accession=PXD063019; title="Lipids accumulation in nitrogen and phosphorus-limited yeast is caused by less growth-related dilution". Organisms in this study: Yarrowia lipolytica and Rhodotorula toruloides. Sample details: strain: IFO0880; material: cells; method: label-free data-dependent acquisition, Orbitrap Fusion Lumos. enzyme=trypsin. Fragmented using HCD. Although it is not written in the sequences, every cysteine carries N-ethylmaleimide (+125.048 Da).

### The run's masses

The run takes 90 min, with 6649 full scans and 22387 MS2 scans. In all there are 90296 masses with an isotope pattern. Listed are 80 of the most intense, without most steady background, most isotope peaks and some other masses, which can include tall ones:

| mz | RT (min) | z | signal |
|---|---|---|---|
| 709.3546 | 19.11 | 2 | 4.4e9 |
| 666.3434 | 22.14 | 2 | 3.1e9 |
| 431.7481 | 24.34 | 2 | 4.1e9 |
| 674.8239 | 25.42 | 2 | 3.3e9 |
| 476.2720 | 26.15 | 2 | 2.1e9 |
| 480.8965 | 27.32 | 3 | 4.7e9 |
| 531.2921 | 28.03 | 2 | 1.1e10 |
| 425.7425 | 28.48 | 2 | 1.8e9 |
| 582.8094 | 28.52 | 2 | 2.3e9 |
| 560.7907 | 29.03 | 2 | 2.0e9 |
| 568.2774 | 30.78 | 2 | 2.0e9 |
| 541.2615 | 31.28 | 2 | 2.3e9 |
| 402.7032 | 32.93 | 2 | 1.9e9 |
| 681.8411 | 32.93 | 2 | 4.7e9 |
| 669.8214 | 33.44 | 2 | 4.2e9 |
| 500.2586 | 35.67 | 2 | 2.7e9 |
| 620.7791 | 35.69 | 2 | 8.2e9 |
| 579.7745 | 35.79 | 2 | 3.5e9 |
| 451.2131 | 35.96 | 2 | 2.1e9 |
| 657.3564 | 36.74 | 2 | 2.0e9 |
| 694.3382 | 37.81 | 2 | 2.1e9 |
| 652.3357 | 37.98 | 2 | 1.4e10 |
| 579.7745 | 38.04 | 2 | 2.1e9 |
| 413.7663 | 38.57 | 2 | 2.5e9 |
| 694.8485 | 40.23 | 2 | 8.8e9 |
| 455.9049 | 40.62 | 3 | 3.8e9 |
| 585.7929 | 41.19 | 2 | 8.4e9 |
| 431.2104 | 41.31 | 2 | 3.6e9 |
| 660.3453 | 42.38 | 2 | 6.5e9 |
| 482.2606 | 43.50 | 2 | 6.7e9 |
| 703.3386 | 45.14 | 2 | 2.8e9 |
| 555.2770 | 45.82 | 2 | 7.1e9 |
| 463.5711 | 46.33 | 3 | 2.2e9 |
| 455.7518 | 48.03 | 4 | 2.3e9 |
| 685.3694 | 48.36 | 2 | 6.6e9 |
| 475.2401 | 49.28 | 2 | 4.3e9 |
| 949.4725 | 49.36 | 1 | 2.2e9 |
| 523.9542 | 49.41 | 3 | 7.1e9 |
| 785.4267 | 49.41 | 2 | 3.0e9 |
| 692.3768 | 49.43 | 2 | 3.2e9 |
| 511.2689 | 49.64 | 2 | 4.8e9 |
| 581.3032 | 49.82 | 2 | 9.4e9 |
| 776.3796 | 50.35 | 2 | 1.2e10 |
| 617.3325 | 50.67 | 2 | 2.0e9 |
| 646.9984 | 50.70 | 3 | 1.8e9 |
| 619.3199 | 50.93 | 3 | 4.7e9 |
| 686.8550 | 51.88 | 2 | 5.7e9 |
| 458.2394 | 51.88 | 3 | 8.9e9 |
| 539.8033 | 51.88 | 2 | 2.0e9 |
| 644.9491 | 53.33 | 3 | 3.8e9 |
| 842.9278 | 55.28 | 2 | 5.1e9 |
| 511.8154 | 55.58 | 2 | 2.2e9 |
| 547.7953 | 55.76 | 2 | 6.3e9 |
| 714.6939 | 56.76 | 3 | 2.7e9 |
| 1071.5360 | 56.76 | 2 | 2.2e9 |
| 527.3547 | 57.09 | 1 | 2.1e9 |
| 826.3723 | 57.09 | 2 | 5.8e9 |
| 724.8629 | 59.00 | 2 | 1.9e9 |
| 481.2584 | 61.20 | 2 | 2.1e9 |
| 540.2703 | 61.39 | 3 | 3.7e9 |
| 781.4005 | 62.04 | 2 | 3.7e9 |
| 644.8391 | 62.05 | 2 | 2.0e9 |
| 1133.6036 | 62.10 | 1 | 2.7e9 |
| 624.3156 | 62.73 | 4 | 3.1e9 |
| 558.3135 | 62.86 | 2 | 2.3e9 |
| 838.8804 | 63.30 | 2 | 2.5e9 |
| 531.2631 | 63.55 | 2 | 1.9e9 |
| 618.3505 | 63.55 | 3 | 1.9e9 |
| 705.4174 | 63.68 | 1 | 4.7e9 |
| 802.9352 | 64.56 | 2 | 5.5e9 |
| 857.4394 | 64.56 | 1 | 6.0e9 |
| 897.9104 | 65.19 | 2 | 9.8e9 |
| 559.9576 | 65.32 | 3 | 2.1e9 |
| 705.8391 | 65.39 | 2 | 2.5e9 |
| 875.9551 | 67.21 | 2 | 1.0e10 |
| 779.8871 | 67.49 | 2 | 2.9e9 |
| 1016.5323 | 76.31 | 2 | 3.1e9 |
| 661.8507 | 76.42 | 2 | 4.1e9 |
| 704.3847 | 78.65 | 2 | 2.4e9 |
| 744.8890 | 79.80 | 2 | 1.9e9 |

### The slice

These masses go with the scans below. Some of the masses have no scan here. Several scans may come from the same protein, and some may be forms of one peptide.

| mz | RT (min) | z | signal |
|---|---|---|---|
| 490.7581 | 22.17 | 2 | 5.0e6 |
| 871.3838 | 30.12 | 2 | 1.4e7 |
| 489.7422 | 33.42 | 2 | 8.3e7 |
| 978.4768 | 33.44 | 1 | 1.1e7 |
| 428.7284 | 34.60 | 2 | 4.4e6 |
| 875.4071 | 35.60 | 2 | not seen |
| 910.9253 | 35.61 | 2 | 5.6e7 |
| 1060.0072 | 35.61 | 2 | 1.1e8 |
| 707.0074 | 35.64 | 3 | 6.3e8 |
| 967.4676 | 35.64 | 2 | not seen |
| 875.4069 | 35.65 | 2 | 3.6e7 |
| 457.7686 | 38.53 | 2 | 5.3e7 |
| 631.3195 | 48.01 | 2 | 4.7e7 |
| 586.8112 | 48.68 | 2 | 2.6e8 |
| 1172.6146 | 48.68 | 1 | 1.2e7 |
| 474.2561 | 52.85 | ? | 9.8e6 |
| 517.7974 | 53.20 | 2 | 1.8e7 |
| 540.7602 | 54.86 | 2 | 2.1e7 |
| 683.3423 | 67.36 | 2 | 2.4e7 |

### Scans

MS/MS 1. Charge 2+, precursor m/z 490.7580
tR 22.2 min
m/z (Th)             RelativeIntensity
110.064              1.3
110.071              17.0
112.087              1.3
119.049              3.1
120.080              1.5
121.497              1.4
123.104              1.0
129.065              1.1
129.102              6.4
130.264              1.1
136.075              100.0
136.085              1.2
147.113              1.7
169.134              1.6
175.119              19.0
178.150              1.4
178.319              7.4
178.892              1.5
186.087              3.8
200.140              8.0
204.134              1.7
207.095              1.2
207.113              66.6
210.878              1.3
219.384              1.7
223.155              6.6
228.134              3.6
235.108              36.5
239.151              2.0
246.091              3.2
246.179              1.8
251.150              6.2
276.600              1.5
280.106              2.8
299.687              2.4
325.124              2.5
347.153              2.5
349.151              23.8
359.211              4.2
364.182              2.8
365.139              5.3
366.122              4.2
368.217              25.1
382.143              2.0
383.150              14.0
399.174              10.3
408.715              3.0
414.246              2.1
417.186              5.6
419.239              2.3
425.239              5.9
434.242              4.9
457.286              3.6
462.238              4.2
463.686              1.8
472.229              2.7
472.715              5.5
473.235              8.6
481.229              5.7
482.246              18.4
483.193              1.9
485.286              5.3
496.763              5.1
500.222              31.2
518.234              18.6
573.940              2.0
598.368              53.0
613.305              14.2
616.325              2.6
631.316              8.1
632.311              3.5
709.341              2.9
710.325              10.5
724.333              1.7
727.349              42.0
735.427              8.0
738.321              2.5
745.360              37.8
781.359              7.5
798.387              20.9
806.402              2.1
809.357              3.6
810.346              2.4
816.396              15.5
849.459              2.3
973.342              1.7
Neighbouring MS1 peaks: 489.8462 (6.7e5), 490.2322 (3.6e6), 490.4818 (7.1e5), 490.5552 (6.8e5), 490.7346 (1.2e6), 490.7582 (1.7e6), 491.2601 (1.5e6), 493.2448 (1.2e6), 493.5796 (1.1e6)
Fragment ions: none made
Sequence: no peptide assigned

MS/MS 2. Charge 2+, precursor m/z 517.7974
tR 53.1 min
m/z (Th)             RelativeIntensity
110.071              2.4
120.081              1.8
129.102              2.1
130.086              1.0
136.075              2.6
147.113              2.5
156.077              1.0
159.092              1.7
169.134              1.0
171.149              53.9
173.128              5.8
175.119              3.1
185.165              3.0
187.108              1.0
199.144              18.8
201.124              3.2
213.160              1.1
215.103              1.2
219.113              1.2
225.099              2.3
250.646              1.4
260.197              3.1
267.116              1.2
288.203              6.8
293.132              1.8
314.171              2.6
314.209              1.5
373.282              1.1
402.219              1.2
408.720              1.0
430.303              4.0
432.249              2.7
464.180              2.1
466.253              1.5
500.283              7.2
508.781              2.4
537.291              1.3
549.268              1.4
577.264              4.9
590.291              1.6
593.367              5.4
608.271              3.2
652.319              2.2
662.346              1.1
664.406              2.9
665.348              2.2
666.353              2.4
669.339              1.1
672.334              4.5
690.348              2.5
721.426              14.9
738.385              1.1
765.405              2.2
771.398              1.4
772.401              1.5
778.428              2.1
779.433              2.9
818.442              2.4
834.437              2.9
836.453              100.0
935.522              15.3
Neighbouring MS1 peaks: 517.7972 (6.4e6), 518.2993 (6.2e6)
Fragment ions: 147.113 = y1, 260.197 = y2, 373.282 = y3, 430.303 = y4, 593.367 = y5, 664.406 = y6, 721.426 = y7, 836.453 = y8, 935.522 = y9, 199.144 = b2, 314.171 = b3, 129.102 = y1-H2O, 130.086 = y1-NH3, 818.442 = y8-H2O, 171.149 = a2, 187.108 = internal VD-CO, 215.103 = internal VD, 136.075 = Imm-Y
Sequence: VVDGAYGLLK (very strong)
Protein: Cyclopropane-fatty-acyl-phospholipid synthase (FGENESH: predicted gene_4.199, A0A0K3CDA0)

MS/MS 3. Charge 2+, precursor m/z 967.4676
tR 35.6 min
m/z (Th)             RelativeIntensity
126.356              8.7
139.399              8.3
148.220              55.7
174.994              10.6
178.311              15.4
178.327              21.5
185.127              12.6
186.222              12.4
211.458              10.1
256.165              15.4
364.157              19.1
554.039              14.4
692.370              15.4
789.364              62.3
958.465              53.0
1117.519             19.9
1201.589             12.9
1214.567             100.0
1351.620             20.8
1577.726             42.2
Fragment ions: 1117.519 = y11, 1214.567 = y12, 1351.620 = y13, 1577.726 = y15, 789.364 = y15^2+, 185.127 = b2, 256.165 = b3, 958.465 = precursor-H2O^2+
Sequence: IAATPEHPYGTTAGGYAEK (strong)
Protein: BY PROTMAP: gi|472582824|gb|EMS20495.1| protein of caleosin family [Rhodosporidium toruloides NP11] gi|647402081|emb|CDR48389.1| RHTO0S17e02586g1_1 [Rhodosporidium toruloides] (FGENESH: predicted gene_13.45, A0A0K3CL38)

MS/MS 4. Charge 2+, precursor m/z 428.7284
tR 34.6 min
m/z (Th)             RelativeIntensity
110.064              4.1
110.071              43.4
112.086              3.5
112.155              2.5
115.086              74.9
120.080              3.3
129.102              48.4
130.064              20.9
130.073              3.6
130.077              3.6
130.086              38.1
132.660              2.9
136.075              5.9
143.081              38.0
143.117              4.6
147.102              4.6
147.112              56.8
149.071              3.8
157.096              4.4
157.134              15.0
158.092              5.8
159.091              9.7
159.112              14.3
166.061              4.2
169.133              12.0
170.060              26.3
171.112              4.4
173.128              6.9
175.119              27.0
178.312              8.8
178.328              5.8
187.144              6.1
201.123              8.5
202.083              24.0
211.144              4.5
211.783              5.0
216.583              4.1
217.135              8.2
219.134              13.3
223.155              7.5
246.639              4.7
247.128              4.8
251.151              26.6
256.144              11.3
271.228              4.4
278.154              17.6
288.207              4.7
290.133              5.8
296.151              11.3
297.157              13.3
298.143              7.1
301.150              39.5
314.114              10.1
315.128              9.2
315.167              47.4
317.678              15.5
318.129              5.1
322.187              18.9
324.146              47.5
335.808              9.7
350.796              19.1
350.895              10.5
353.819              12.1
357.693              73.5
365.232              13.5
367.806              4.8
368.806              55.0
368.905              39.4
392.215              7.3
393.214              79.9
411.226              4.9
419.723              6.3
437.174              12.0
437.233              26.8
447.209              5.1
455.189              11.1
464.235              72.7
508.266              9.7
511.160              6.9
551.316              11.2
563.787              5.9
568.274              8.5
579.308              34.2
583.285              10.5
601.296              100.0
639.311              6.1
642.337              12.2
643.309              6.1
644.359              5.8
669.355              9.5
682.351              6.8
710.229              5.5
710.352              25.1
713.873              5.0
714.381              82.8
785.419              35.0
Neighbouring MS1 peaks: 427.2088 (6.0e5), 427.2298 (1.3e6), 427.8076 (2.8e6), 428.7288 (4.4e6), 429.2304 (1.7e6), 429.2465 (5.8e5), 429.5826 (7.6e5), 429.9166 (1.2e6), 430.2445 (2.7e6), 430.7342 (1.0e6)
Fragment ions: 147.112 = y1, 278.154 = y2, 464.235 = y3, 601.296 = y4, 301.150 = y4^2+, 714.381 = y5, 357.693 = y5^2+, 785.419 = y6, 393.214 = y6^2+, 143.081 = b2, 579.308 = b5, 710.352 = b6, 129.102 = y1-H2O, 130.086 = y1-NH3, 447.209 = y3-NH3, 583.285 = y4-H2O, 115.086 = a2, 551.316 = a5, 682.351 = a6, 419.723 = precursor-H2O^2+, 223.155 = internal LH-CO, 251.151 = internal LH, 290.133 = internal WM-CO, 296.151 = internal HW-CO, 318.129 = internal WM, 322.187 = internal ALH, 324.146 = internal HW, 437.233 = internal LHW, 455.189 = internal HWM, 508.266 = internal ALHW, 568.274 = internal LHWM, 110.071 = Imm-H, 159.091 = Imm-W
Sequence: AALHWMK (very strong)
Protein: Cyclopropane-fatty-acyl-phospholipid synthase (FGENESH: predicted gene_4.199, A0A0K3CDA0)

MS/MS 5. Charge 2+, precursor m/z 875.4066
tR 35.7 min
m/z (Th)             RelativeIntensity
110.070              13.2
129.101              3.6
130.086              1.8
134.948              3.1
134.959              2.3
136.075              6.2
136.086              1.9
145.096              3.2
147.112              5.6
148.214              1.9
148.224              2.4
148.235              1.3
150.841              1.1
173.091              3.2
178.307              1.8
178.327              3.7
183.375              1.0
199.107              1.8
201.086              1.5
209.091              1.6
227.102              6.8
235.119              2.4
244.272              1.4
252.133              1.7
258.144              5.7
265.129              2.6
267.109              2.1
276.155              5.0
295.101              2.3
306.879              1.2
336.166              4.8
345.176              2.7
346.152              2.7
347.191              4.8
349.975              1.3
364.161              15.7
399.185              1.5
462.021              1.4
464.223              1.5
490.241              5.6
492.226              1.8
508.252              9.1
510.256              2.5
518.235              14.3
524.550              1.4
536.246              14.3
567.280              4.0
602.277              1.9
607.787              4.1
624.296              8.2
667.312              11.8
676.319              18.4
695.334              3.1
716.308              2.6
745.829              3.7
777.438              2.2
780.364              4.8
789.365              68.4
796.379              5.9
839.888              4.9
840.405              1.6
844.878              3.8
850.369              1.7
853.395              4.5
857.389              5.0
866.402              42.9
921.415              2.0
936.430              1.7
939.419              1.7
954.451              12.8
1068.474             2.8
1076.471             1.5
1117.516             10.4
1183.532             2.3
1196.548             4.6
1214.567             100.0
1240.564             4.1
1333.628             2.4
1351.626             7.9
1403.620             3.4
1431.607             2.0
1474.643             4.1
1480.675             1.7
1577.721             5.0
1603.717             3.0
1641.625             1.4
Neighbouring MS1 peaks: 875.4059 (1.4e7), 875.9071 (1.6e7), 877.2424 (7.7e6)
Relative to scan 3, this peptide measures about 184.12 Da lighter. Recurring here: that scan's y11, y12, y13, y15 and y15^2+.
Fragment ions: 147.112 = y1, 276.155 = y2, 347.191 = y3, 510.256 = y4, 567.280 = y5, 624.296 = y6, 695.334 = y7, 796.379 = y8, 954.451 = y10, 1117.516 = y11, 1214.567 = y12, 607.787 = y12^2+, 1351.626 = y13, 676.319 = y13^2+, 1480.675 = y14, 1577.721 = y15, 789.365 = y15^2+, 839.888 = y16^2+, 173.091 = b2, 399.185 = b4, 536.246 = b5, 1183.532 = b12, 1240.564 = b13, 1403.620 = b14, 1474.643 = b15, 1603.717 = b16, 129.101 = y1-H2O, 130.086 = y1-NH3, 258.144 = y2-H2O, 1196.548 = y12-H2O, 1333.628 = y13-H2O, 667.312 = y13-H2O^2+, 780.364 = y15-H2O^2+, 252.133 = b3-H2O, 518.235 = b5-H2O, 936.430 = b9-H2O, 145.096 = a2, 508.252 = a5, 866.402 = precursor-H2O^2+, 199.107 = internal TP, 201.086 = internal AE, 209.091 = internal PE-H2O, 227.102 = internal PE, 235.119 = internal HP, 267.109 = internal EH, 346.152 = internal PEH-H2O, 364.161 = internal PEH, 110.070 = Imm-H, 136.075 = Imm-Y
Sequence: ATPEHPYGTTAGGYAEK (very strong)
Protein: BY PROTMAP: gi|472582824|gb|EMS20495.1| protein of caleosin family [Rhodosporidium toruloides NP11] gi|647402081|emb|CDR48389.1| RHTO0S17e02586g1_1 [Rhodosporidium toruloides] (FGENESH: predicted gene_13.45, A0A0K3CL38)

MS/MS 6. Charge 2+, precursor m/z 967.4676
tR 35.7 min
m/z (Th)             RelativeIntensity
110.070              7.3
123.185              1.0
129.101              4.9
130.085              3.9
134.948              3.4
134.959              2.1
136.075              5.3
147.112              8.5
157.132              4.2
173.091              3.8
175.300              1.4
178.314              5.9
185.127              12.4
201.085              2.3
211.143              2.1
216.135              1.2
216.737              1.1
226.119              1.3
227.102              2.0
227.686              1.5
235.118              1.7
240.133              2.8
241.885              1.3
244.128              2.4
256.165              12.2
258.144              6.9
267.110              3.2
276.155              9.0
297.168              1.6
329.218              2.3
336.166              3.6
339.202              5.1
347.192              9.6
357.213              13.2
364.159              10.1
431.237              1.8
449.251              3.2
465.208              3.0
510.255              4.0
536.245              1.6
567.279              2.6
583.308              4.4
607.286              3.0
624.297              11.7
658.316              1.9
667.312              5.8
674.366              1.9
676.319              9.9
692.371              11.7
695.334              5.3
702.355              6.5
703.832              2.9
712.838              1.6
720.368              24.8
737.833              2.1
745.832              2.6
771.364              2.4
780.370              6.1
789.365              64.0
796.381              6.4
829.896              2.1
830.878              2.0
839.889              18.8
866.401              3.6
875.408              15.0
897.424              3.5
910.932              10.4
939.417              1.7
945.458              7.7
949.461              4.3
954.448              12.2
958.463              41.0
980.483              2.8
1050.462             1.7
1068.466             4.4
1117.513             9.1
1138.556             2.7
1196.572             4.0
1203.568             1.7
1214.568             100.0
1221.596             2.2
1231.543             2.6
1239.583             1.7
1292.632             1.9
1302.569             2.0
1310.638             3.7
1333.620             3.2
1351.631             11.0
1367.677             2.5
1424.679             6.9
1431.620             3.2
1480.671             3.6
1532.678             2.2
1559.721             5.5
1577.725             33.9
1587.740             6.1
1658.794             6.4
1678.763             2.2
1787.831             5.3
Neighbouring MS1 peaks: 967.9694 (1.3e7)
Same precursor as scan 3 and at about the same time. The peaks in common include scan 3's b2, b3, y11, y12, y13, y15 and y15^2+.
Fragment ions: 147.112 = y1, 276.155 = y2, 347.192 = y3, 510.255 = y4, 567.279 = y5, 624.297 = y6, 695.334 = y7, 796.381 = y8, 897.424 = y9, 954.448 = y10, 1117.513 = y11, 1214.568 = y12, 1351.631 = y13, 676.319 = y13^2+, 1480.671 = y14, 1577.725 = y15, 789.365 = y15^2+, 1678.763 = y16, 839.889 = y16^2+, 875.408 = y17^2+, 910.932 = y18^2+, 185.127 = b2, 256.165 = b3, 357.213 = b4, 583.308 = b6, 720.368 = b7, 980.483 = b9, 1138.556 = b11, 1239.583 = b12, 1310.638 = b13, 1367.677 = b14, 1424.679 = b15, 712.838 = b15^2+, 1587.740 = b16, 1658.794 = b17, 829.896 = b17^2+, 1787.831 = b18, 129.101 = y1-H2O, 130.085 = y1-NH3, 258.144 = y2-H2O, 1196.572 = y12-H2O, 1333.620 = y13-H2O, 667.312 = y13-H2O^2+, 1559.721 = y15-H2O, 780.370 = y15-H2O^2+, 830.878 = y16-H2O^2+, 866.401 = y17-H2O^2+, 339.202 = b4-H2O, 702.355 = b7-H2O, 1221.596 = b12-H2O, 1292.632 = b13-H2O, 703.832 = b15-H2O^2+, 157.132 = a2, 329.218 = a4, 692.371 = a7, 958.463 = precursor-H2O^2+, 173.091 = internal AT, 201.085 = internal AE, 226.119 = internal AAT-H2O, 227.102 = internal PE, 235.118 = internal HP, 244.128 = internal AAT, 267.110 = internal EH, 364.159 = internal PEH, 465.208 = internal TPEH, 110.070 = Imm-H, 136.075 = Imm-Y
Sequence: IAATPEHPYGTTAGGYAEK (very strong)
Protein: BY PROTMAP: gi|472582824|gb|EMS20495.1| protein of caleosin family [Rhodosporidium toruloides NP11] gi|647402081|emb|CDR48389.1| RHTO0S17e02586g1_1 [Rhodosporidium toruloides] (FGENESH: predicted gene_13.45, A0A0K3CL38)

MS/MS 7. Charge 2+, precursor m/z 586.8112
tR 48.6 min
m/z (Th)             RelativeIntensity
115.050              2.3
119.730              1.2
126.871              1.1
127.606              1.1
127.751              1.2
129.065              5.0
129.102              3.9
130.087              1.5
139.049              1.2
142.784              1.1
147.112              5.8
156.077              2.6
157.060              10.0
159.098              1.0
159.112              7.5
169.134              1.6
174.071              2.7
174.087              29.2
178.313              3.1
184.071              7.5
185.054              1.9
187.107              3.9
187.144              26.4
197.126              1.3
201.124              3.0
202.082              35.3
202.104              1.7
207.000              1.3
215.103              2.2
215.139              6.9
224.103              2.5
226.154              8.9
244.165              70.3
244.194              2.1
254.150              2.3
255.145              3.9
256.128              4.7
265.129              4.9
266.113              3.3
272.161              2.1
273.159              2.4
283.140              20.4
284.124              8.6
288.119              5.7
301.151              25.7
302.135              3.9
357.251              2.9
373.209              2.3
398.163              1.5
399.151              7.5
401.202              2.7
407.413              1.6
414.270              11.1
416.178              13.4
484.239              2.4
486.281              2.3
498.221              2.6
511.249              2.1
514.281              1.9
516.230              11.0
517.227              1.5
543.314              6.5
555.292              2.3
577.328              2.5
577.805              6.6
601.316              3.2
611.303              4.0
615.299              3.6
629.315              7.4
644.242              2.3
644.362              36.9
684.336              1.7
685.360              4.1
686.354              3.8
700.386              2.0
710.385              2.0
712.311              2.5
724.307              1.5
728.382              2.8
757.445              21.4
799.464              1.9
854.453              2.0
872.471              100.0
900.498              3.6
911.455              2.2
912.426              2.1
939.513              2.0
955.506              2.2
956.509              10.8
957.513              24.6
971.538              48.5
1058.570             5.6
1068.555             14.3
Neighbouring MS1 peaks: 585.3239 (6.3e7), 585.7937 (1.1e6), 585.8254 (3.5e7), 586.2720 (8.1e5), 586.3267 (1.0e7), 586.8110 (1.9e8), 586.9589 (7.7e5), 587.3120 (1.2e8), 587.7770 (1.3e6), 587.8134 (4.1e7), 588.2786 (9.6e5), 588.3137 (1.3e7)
Fragment ions: 147.112 = y1, 244.165 = y2, 357.251 = y3, 414.270 = y4, 543.314 = y5, 272.161 = y5^2+, 644.362 = y6, 757.445 = y7, 872.471 = y8, 971.538 = y9, 1058.570 = y10, 202.082 = b2, 301.151 = b3, 416.178 = b4, 129.102 = y1-H2O, 130.087 = y1-NH3, 226.154 = y2-H2O, 854.453 = y8-H2O, 184.071 = b2-H2O, 185.054 = b2-NH3, 283.140 = b3-H2O, 284.124 = b3-NH3, 398.163 = b4-H2O, 399.151 = b4-NH3, 511.249 = b5-H2O, 911.455 = b9-H2O, 912.426 = b9-NH3, 174.087 = a2, 273.159 = a3, 577.805 = precursor-H2O^2+, 159.112 = internal SV-CO, 187.107 = internal SV, 187.144 = internal IT-CO, 215.103 = internal VD, 215.139 = internal IT, 288.119 = internal TEG, 302.135 = internal SVD, 401.202 = internal ITEG
Sequence: NSVDITEGIPK (very strong)
Protein: 60S ribosomal export protein NMD3 (FGENESH: predicted gene_2.119, A0A0K3C5W7)

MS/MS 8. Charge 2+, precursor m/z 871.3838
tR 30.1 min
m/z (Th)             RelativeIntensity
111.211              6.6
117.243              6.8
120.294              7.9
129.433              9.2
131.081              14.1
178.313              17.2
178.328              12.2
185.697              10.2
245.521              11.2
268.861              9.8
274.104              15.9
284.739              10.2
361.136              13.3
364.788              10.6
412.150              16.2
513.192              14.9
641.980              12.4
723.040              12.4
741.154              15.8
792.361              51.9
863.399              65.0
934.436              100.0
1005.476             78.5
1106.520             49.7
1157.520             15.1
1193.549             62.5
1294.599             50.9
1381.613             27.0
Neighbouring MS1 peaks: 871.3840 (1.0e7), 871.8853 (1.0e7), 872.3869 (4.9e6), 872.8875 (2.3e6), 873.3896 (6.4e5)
Fragment ions: 792.361 = y6, 863.399 = y7, 934.436 = y8, 1005.476 = y9, 1106.520 = y10, 1193.549 = y11, 1294.599 = y12, 274.104 = b3, 361.136 = b4, 131.081 = a2
Sequence: SADSSTSTAAASNETWR (very strong)
Protein: Mitochondrial carrier (FGENESH: predicted gene_7.267, A0A0K3CLE2)

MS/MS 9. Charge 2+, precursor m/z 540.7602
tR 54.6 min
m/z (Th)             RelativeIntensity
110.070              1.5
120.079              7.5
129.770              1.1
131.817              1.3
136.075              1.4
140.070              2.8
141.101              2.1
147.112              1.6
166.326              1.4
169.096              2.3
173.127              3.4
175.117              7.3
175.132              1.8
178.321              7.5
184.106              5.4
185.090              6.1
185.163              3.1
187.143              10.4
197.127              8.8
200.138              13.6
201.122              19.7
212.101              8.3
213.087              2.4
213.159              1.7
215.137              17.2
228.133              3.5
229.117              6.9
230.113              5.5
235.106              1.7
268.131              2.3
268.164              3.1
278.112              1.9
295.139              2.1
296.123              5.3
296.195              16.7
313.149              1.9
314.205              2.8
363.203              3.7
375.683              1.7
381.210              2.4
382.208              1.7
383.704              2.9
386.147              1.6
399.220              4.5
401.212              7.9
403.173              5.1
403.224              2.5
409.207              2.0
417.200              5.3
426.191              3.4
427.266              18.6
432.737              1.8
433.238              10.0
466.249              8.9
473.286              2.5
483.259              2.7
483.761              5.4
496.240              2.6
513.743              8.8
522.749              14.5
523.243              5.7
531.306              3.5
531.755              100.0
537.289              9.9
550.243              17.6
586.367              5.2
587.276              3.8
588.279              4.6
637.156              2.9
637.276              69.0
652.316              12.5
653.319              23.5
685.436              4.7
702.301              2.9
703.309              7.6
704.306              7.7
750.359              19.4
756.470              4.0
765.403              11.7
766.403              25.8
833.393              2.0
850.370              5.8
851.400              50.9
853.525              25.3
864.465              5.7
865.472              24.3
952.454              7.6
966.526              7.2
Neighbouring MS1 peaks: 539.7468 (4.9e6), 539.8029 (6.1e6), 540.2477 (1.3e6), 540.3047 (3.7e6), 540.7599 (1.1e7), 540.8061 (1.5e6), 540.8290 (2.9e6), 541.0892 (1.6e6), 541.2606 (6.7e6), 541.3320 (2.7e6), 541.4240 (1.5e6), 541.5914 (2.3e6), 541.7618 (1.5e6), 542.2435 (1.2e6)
Fragment ions: 175.117 = y1, 403.173 = y2, 550.243 = y3, 637.276 = y4, 750.359 = y5, 375.683 = y5^2+, 851.400 = y6, 952.454 = y7, 230.113 = b2, 386.147 = y2-NH3, 833.393 = y6-H2O, 417.200 = y6-H2O^2+, 212.101 = b2-H2O, 213.087 = b2-NH3, 313.149 = b3-H2O, 531.755 = precursor-H2O^2+, 120.079 = Imm-F
Sequence: QTTLSFCR (very strong)
Protein: 60S ribosomal export protein NMD3 (FGENESH: predicted gene_2.119, A0A0K3C5W7)
Probably mixed in: NIPAVIIQGR, charge 2, m/z 540.83; its peaks: 228.133 = b2, 473.286 = y4, 586.367 = y5, 685.436 = y6, 756.470 = y7, 853.525 = y8

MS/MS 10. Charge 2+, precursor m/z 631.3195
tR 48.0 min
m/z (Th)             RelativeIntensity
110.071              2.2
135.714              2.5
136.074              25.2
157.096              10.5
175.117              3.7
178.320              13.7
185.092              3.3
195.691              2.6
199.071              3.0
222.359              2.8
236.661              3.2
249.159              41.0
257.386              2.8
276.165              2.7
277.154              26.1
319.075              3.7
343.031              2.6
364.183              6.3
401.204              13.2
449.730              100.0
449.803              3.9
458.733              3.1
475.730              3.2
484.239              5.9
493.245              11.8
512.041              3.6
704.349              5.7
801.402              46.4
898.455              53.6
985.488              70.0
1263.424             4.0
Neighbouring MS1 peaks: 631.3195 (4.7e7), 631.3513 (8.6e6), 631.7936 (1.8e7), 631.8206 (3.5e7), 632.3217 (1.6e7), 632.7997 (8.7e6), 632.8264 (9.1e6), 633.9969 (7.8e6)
Fragment ions: 175.117 = y1, 276.165 = y2, 704.349 = y5, 801.402 = y6, 401.204 = y6^2+, 898.455 = y7, 449.730 = y7^2+, 985.488 = y8, 493.245 = y8^2+, 277.154 = b2, 364.183 = b3, 484.239 = y8-H2O^2+, 249.159 = a2, 157.096 = internal SP-CO, 185.092 = internal SP, 136.074 = Imm-Y
Sequence: YLSPPNQWTR (very strong)
Protein: 60S ribosomal export protein NMD3 (FGENESH: predicted gene_2.119, A0A0K3C5W7)

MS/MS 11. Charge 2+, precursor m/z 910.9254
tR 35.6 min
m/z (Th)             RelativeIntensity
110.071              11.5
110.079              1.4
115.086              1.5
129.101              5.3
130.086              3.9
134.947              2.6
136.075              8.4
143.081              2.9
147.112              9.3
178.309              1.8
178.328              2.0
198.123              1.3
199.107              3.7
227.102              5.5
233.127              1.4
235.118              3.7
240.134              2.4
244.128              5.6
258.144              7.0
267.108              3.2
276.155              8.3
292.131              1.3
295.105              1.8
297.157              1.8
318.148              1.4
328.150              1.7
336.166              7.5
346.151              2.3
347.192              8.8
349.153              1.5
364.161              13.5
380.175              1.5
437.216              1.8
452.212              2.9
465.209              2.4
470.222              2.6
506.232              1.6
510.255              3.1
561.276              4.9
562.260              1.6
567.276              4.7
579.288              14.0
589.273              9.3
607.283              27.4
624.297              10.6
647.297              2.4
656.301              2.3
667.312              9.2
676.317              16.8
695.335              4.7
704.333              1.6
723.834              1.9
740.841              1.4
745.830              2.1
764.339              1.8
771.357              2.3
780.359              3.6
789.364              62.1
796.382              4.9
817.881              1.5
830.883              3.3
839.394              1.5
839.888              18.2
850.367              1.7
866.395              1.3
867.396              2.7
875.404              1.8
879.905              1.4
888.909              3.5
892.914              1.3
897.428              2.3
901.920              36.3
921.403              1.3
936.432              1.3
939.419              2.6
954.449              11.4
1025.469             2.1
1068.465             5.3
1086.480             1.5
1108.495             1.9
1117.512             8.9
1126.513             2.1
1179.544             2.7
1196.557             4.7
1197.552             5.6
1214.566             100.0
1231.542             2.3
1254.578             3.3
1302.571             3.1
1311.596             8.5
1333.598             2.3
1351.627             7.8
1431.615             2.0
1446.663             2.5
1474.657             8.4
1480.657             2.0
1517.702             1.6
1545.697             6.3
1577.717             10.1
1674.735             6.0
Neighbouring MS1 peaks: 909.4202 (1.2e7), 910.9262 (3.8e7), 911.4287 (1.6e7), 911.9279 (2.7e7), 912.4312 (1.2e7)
Compared with scan 5, this peptide measures about 71.04 Da heavier. Recurring here: that scan's y11, y12, y13, y13^2+, y14, y15, y15^2+ and y16^2+. Moved by the same mass: that scan's b2 to 244.128 (b3 here), b4 to 470.222 (b5 here), b5 to 607.283 (b6 here), b12 to 1254.578 (b13 here), b13 to 1311.596 (b14 here).
Fragment ions: 147.112 = y1, 276.155 = y2, 347.192 = y3, 510.255 = y4, 567.276 = y5, 624.297 = y6, 695.335 = y7, 796.382 = y8, 897.428 = y9, 954.449 = y10, 1117.512 = y11, 1214.566 = y12, 1351.627 = y13, 676.317 = y13^2+, 1480.657 = y14, 740.841 = y14^2+, 1577.717 = y15, 789.364 = y15^2+, 839.888 = y16^2+, 875.404 = y17^2+, 143.081 = b2, 244.128 = b3, 470.222 = b5, 607.283 = b6, 704.333 = b7, 867.396 = b8, 1025.469 = b10, 1126.513 = b11, 1197.552 = b12, 1254.578 = b13, 1311.596 = b14, 656.301 = b14^2+, 1474.657 = b15, 1545.697 = b16, 1674.735 = b17, 129.101 = y1-H2O, 130.086 = y1-NH3, 258.144 = y2-H2O, 936.432 = y10-H2O, 1196.557 = y12-H2O, 667.312 = y13-H2O^2+, 780.359 = y15-H2O^2+, 830.883 = y16-H2O^2+, 866.395 = y17-H2O^2+, 452.212 = b5-H2O, 589.273 = b6-H2O, 1108.495 = b11-H2O, 1179.544 = b12-H2O, 647.297 = b14-H2O^2+, 764.339 = b16-H2O^2+, 115.086 = a2, 579.288 = a6, 1446.663 = a15, 1517.702 = a16, 901.920 = precursor-H2O^2+, 199.107 = internal TP, 227.102 = internal PE, 235.118 = internal HP, 267.108 = internal EH, 292.131 = internal GYA, 328.150 = internal TPE, 346.151 = internal PEH-H2O, 349.153 = internal AGGY, 364.161 = internal PEH, 465.209 = internal TPEH, 110.071 = Imm-H, 136.075 = Imm-Y
Sequence: AATPEHPYGTTAGGYAEK (very strong)
Protein: BY PROTMAP: gi|472582824|gb|EMS20495.1| protein of caleosin family [Rhodosporidium toruloides NP11] gi|647402081|emb|CDR48389.1| RHTO0S17e02586g1_1 [Rhodosporidium toruloides] (FGENESH: predicted gene_13.45, A0A0K3CL38)

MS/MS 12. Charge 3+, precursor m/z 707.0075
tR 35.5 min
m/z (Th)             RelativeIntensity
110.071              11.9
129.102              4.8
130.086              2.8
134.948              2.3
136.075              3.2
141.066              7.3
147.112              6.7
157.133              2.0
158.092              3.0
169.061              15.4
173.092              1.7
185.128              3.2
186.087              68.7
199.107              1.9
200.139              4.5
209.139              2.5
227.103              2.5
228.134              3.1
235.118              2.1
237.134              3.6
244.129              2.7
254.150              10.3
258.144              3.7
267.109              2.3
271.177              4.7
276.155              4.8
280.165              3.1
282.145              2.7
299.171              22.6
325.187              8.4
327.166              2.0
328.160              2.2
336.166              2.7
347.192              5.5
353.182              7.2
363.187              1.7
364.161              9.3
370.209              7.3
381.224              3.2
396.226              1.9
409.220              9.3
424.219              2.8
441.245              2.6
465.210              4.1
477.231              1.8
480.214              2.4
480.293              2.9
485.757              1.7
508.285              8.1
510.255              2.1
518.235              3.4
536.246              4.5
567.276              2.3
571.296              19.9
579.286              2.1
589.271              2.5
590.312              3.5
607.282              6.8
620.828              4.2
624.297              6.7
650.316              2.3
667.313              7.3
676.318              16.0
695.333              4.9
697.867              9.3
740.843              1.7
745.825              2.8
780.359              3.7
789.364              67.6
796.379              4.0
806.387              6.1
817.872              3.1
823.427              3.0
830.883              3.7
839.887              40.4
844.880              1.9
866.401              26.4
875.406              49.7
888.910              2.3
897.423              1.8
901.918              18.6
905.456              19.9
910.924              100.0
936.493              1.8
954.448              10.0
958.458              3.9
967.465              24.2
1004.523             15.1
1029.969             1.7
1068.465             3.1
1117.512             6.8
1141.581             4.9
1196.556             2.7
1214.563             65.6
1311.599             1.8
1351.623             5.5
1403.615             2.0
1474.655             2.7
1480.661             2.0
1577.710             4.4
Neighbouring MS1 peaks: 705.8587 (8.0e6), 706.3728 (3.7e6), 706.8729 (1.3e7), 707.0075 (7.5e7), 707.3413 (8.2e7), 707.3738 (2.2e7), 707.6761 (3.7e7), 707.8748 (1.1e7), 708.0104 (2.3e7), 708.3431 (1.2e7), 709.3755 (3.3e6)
Against scan 3, the neutral mass is about 185.08 Da heavier. Shared peaks include scan 3's y11, y12, y13, y15 and y15^2+. Shifted by that mass: scan 3's b2 to 370.209 (b4 here), b3 to 441.245 (b5 here).
Fragment ions: 147.112 = y1, 276.155 = y2, 347.192 = y3, 510.255 = y4, 567.276 = y5, 624.297 = y6, 695.333 = y7, 796.379 = y8, 897.423 = y9, 954.448 = y10, 1117.512 = y11, 1214.563 = y12, 1351.623 = y13, 676.318 = y13^2+, 1480.661 = y14, 740.843 = y14^2+, 1577.710 = y15, 789.364 = y15^2+, 839.887 = y16^2+, 875.406 = y17^2+, 910.924 = y18^2+, 967.465 = y19^2+, 186.087 = b2, 299.171 = b3, 370.209 = b4, 441.245 = b5, 129.102 = y1-H2O, 130.086 = y1-NH3, 258.144 = y2-H2O, 1196.556 = y12-H2O, 667.313 = y13-H2O^2+, 780.359 = y15-H2O^2+, 830.883 = y16-H2O^2+, 866.401 = y17-H2O^2+, 901.918 = y18-H2O^2+, 958.458 = y19-H2O^2+, 169.061 = b2-NH3, 282.145 = b3-NH3, 353.182 = b4-NH3, 424.219 = b5-NH3, 158.092 = a2, 271.177 = a3, 157.133 = internal IA-CO, 173.092 = internal AT, 185.128 = internal IA, 199.107 = internal TP, 200.139 = internal NI-CO, 227.103 = internal PE, 228.134 = internal NI, 235.118 = internal HP, 244.129 = internal AAT, 267.109 = internal EH, 364.161 = internal PEH, 465.210 = internal TPEH, 110.071 = Imm-H, 136.075 = Imm-Y
Sequence: ANIAATPEHPYGTTAGGYAEK (very strong)
Protein: BY PROTMAP: gi|472582824|gb|EMS20495.1| protein of caleosin family [Rhodosporidium toruloides NP11] gi|647402081|emb|CDR48389.1| RHTO0S17e02586g1_1 [Rhodosporidium toruloides] (FGENESH: predicted gene_13.45, A0A0K3CL38)

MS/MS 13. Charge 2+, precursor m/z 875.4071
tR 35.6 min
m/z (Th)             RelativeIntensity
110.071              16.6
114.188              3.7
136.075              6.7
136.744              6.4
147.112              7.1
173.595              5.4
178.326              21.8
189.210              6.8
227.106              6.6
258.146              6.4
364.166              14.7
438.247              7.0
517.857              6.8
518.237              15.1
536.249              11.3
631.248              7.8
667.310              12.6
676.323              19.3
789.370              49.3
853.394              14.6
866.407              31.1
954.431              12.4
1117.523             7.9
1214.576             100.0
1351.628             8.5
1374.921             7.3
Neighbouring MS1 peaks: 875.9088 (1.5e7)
The same precursor as scan 5 and at about the same time. The peaks in common include that scan's b5, y1, y11, y12, y13, y13^2+ and y15^2+.
Fragment ions: 147.112 = y1, 1117.523 = y11, 1214.576 = y12, 1351.628 = y13, 676.323 = y13^2+, 789.370 = y15^2+, 536.249 = b5, 853.394 = b8, 954.431 = b9, 258.146 = y2-H2O, 667.310 = y13-H2O^2+, 518.237 = b5-H2O, 866.407 = precursor-H2O^2+, 227.106 = internal PE, 364.166 = internal PEH, 110.071 = Imm-H, 136.075 = Imm-Y
Sequence: ATPEHPYGTTAGGYAEK (strong)
Protein: BY PROTMAP: gi|472582824|gb|EMS20495.1| protein of caleosin family [Rhodosporidium toruloides NP11] gi|647402081|emb|CDR48389.1| RHTO0S17e02586g1_1 [Rhodosporidium toruloides] (FGENESH: predicted gene_13.45, A0A0K3CL38)

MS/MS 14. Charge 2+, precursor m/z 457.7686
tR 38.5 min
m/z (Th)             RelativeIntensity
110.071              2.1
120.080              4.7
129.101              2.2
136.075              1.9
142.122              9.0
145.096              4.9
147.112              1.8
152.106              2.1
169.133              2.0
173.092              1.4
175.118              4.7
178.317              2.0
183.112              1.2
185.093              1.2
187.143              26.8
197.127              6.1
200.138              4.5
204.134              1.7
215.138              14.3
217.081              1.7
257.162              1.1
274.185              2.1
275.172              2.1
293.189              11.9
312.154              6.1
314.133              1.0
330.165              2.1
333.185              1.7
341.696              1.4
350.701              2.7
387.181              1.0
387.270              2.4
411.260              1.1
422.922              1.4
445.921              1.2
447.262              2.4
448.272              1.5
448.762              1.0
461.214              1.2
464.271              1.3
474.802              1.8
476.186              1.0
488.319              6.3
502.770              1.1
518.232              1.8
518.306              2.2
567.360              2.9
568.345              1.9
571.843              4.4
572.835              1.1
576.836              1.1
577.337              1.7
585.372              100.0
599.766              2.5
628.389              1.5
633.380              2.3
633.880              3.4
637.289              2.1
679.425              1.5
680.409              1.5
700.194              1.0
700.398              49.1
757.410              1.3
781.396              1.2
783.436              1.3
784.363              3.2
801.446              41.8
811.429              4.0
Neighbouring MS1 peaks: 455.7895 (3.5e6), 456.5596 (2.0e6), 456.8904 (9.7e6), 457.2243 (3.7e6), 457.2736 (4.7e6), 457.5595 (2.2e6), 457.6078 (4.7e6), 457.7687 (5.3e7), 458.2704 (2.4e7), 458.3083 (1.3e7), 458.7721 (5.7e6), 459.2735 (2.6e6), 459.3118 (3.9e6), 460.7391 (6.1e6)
Fragment ions: 175.118 = y1, 274.185 = y2, 387.270 = y3, 488.319 = y4, 585.372 = y5, 293.189 = y5^2+, 700.398 = y6, 350.701 = y6^2+, 801.446 = y7, 215.138 = b2, 330.165 = b3, 257.162 = y2-NH3, 567.360 = y5-H2O, 568.345 = y5-NH3, 341.696 = y6-H2O^2+, 783.436 = y7-H2O, 197.127 = b2-H2O, 312.154 = b3-H2O, 187.143 = a2, 448.762 = precursor-H2O^2+, 217.081 = internal TD, 314.133 = internal TDP, 411.260 = internal PTLV
Sequence: ITDPTLVR (very strong)
Protein: BY PROTMAP: gi|472580781|gb|EMS18554.1| chitin synthase activator [Rhodosporidium toruloides NP11] gi|647399817|emb|CDR44785.1| RHTO0S10e00474g1_1 [Rhodosporidium toruloides] (FGENESH: predicted gene_2.152, A0A0K3C8Z2)

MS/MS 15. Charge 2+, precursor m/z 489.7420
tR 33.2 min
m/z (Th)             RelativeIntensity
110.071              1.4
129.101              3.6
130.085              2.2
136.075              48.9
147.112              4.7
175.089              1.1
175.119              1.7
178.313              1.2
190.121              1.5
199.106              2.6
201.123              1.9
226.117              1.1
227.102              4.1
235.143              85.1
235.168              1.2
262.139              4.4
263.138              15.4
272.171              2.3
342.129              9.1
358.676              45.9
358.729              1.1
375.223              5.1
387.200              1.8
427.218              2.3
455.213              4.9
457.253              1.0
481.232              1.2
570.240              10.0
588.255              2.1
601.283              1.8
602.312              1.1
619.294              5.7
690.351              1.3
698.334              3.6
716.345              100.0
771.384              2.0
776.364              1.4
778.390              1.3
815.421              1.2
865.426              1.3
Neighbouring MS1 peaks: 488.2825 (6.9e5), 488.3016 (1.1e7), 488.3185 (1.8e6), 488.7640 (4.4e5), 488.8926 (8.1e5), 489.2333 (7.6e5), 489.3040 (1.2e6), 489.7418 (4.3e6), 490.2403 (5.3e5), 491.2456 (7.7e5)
Fragment ions: 147.112 = y1, 262.139 = y2, 375.223 = y3, 619.294 = y5, 716.345 = y6, 358.676 = y6^2+, 815.421 = y7, 263.138 = b2, 129.101 = y1-H2O, 130.085 = y1-NH3, 601.283 = y5-H2O, 698.334 = y6-H2O, 235.143 = a2, 481.232 = precursor-NH3^2+, 199.106 = internal PE-CO, 227.102 = internal PE, 342.129 = internal PED, 455.213 = internal PEDL, 570.240 = internal PEDLD, 136.075 = Imm-Y
Sequence: YVPEDLDK (very strong)
Protein: BY PROTMAP: gi|472582824|gb|EMS20495.1| protein of caleosin family [Rhodosporidium toruloides NP11] gi|647402081|emb|CDR48389.1| RHTO0S17e02586g1_1 [Rhodosporidium toruloides] (FGENESH: predicted gene_13.45, A0A0K3CL38)

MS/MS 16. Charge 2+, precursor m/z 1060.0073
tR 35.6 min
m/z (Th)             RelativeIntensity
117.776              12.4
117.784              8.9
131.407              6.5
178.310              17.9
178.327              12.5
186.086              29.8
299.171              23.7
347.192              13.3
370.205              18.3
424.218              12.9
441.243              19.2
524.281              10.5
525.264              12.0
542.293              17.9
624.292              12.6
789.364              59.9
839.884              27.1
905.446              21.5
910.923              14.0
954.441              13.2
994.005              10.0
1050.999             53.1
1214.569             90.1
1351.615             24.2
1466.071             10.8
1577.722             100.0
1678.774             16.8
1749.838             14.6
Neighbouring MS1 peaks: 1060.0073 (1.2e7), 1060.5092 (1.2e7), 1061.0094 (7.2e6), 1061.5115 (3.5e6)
Same neutral mass as scan 12, at another charge and at about the same time. The peaks in common include that scan's y6, y10, y12, y13, y15, y15^2+, y16^2+ and y18^2+.
Fragment ions: 347.192 = y3, 624.292 = y6, 954.441 = y10, 1214.569 = y12, 1351.615 = y13, 1577.722 = y15, 789.364 = y15^2+, 1678.774 = y16, 839.884 = y16^2+, 1749.838 = y17, 910.923 = y18^2+, 186.086 = b2, 299.171 = b3, 370.205 = b4, 441.243 = b5, 542.293 = b6, 905.446 = b9, 424.218 = b5-NH3, 524.281 = b6-H2O, 525.264 = b6-NH3, 1050.999 = precursor-H2O^2+
Sequence: ANIAATPEHPYGTTAGGYAEK (very strong)
Protein: BY PROTMAP: gi|472582824|gb|EMS20495.1| protein of caleosin family [Rhodosporidium toruloides NP11] gi|647402081|emb|CDR48389.1| RHTO0S17e02586g1_1 [Rhodosporidium toruloides] (FGENESH: predicted gene_13.45, A0A0K3CL38)

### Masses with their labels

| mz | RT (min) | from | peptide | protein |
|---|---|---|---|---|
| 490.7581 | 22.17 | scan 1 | no label | - |
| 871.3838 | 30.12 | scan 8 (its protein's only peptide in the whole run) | SADSSTSTAAASNETWR | Mitochondrial carrier (A0A0K3CLE2) (rests on one peptide) |
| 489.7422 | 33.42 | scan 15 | YVPEDLDK | BY PROTMAP: gi|472582824|gb|EMS20495.1| protein of caleosin family [Rhodosporidium toruloides NP11] gi|647402081|emb|CDR48389.1| RHTO0S17e02586g1_1 [Rhodosporidium toruloides] (A0A0K3CL38) |
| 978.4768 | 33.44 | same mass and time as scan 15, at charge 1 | YVPEDLDK | BY PROTMAP: gi|472582824|gb|EMS20495.1| protein of caleosin family [Rhodosporidium toruloides NP11] gi|647402081|emb|CDR48389.1| RHTO0S17e02586g1_1 [Rhodosporidium toruloides] (A0A0K3CL38) |
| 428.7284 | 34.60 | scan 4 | AALHWMK | Cyclopropane-fatty-acyl-phospholipid synthase (A0A0K3CDA0) |
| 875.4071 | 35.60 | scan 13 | ATPEHPYGTTAGGYAEK | BY PROTMAP: gi|472582824|gb|EMS20495.1| protein of caleosin family [Rhodosporidium toruloides NP11] gi|647402081|emb|CDR48389.1| RHTO0S17e02586g1_1 [Rhodosporidium toruloides] (A0A0K3CL38) |
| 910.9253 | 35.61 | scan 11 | AATPEHPYGTTAGGYAEK | BY PROTMAP: gi|472582824|gb|EMS20495.1| protein of caleosin family [Rhodosporidium toruloides NP11] gi|647402081|emb|CDR48389.1| RHTO0S17e02586g1_1 [Rhodosporidium toruloides] (A0A0K3CL38) |
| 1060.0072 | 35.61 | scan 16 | ANIAATPEHPYGTTAGGYAEK | BY PROTMAP: gi|472582824|gb|EMS20495.1| protein of caleosin family [Rhodosporidium toruloides NP11] gi|647402081|emb|CDR48389.1| RHTO0S17e02586g1_1 [Rhodosporidium toruloides] (A0A0K3CL38) |
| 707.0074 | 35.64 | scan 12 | ANIAATPEHPYGTTAGGYAEK | BY PROTMAP: gi|472582824|gb|EMS20495.1| protein of caleosin family [Rhodosporidium toruloides NP11] gi|647402081|emb|CDR48389.1| RHTO0S17e02586g1_1 [Rhodosporidium toruloides] (A0A0K3CL38) |
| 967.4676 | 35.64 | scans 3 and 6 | IAATPEHPYGTTAGGYAEK | BY PROTMAP: gi|472582824|gb|EMS20495.1| protein of caleosin family [Rhodosporidium toruloides NP11] gi|647402081|emb|CDR48389.1| RHTO0S17e02586g1_1 [Rhodosporidium toruloides] (A0A0K3CL38) |
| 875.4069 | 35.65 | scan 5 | ATPEHPYGTTAGGYAEK | BY PROTMAP: gi|472582824|gb|EMS20495.1| protein of caleosin family [Rhodosporidium toruloides NP11] gi|647402081|emb|CDR48389.1| RHTO0S17e02586g1_1 [Rhodosporidium toruloides] (A0A0K3CL38) |
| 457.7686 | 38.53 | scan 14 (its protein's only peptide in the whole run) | ITDPTLVR | BY PROTMAP: gi|472580781|gb|EMS18554.1| chitin synthase activator [Rhodosporidium toruloides NP11] gi|647399817|emb|CDR44785.1| RHTO0S10e00474g1_1 [Rhodosporidium toruloides] (A0A0K3C8Z2) (rests on one peptide) |
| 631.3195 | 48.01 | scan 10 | YLSPPNQWTR | 60S ribosomal export protein NMD3 (A0A0K3C5W7) |
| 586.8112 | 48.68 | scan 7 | NSVDITEGIPK | 60S ribosomal export protein NMD3 (A0A0K3C5W7) |
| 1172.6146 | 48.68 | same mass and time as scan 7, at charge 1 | NSVDITEGIPK | 60S ribosomal export protein NMD3 (A0A0K3C5W7) |
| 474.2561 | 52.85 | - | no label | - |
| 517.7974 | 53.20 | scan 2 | VVDGAYGLLK | Cyclopropane-fatty-acyl-phospholipid synthase (A0A0K3CDA0) |
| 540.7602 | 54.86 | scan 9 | QTTLSFCR | 60S ribosomal export protein NMD3 (A0A0K3C5W7) |
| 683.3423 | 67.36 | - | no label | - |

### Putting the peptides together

- Scans 2 and 4: 2 peptides of Cyclopropane-fatty-acyl-phospholipid synthase (FGENESH: predicted gene_4.199, A0A0K3CDA0). These scans cover residues 126-132 and 138-147 of its 283 residues.
- Scans 3, 5, 6, 11, 12, 13, 15 and 16: 5 peptides of BY PROTMAP: gi|472582824|gb|EMS20495.1| protein of caleosin family [Rhodosporidium toruloides NP11] gi|647402081|emb|CDR48389.1| RHTO0S17e02586g1_1 [Rhodosporidium toruloides] (FGENESH: predicted gene_13.45, A0A0K3CL38). These scans cover residues 116-123 and 133-153 of its 376 residues.
- Scans 7, 9 and 10: 3 peptides of 60S ribosomal export protein NMD3 (FGENESH: predicted gene_2.119, A0A0K3C5W7). These scans cover residues 40-58 and 63-72 of its 535 residues.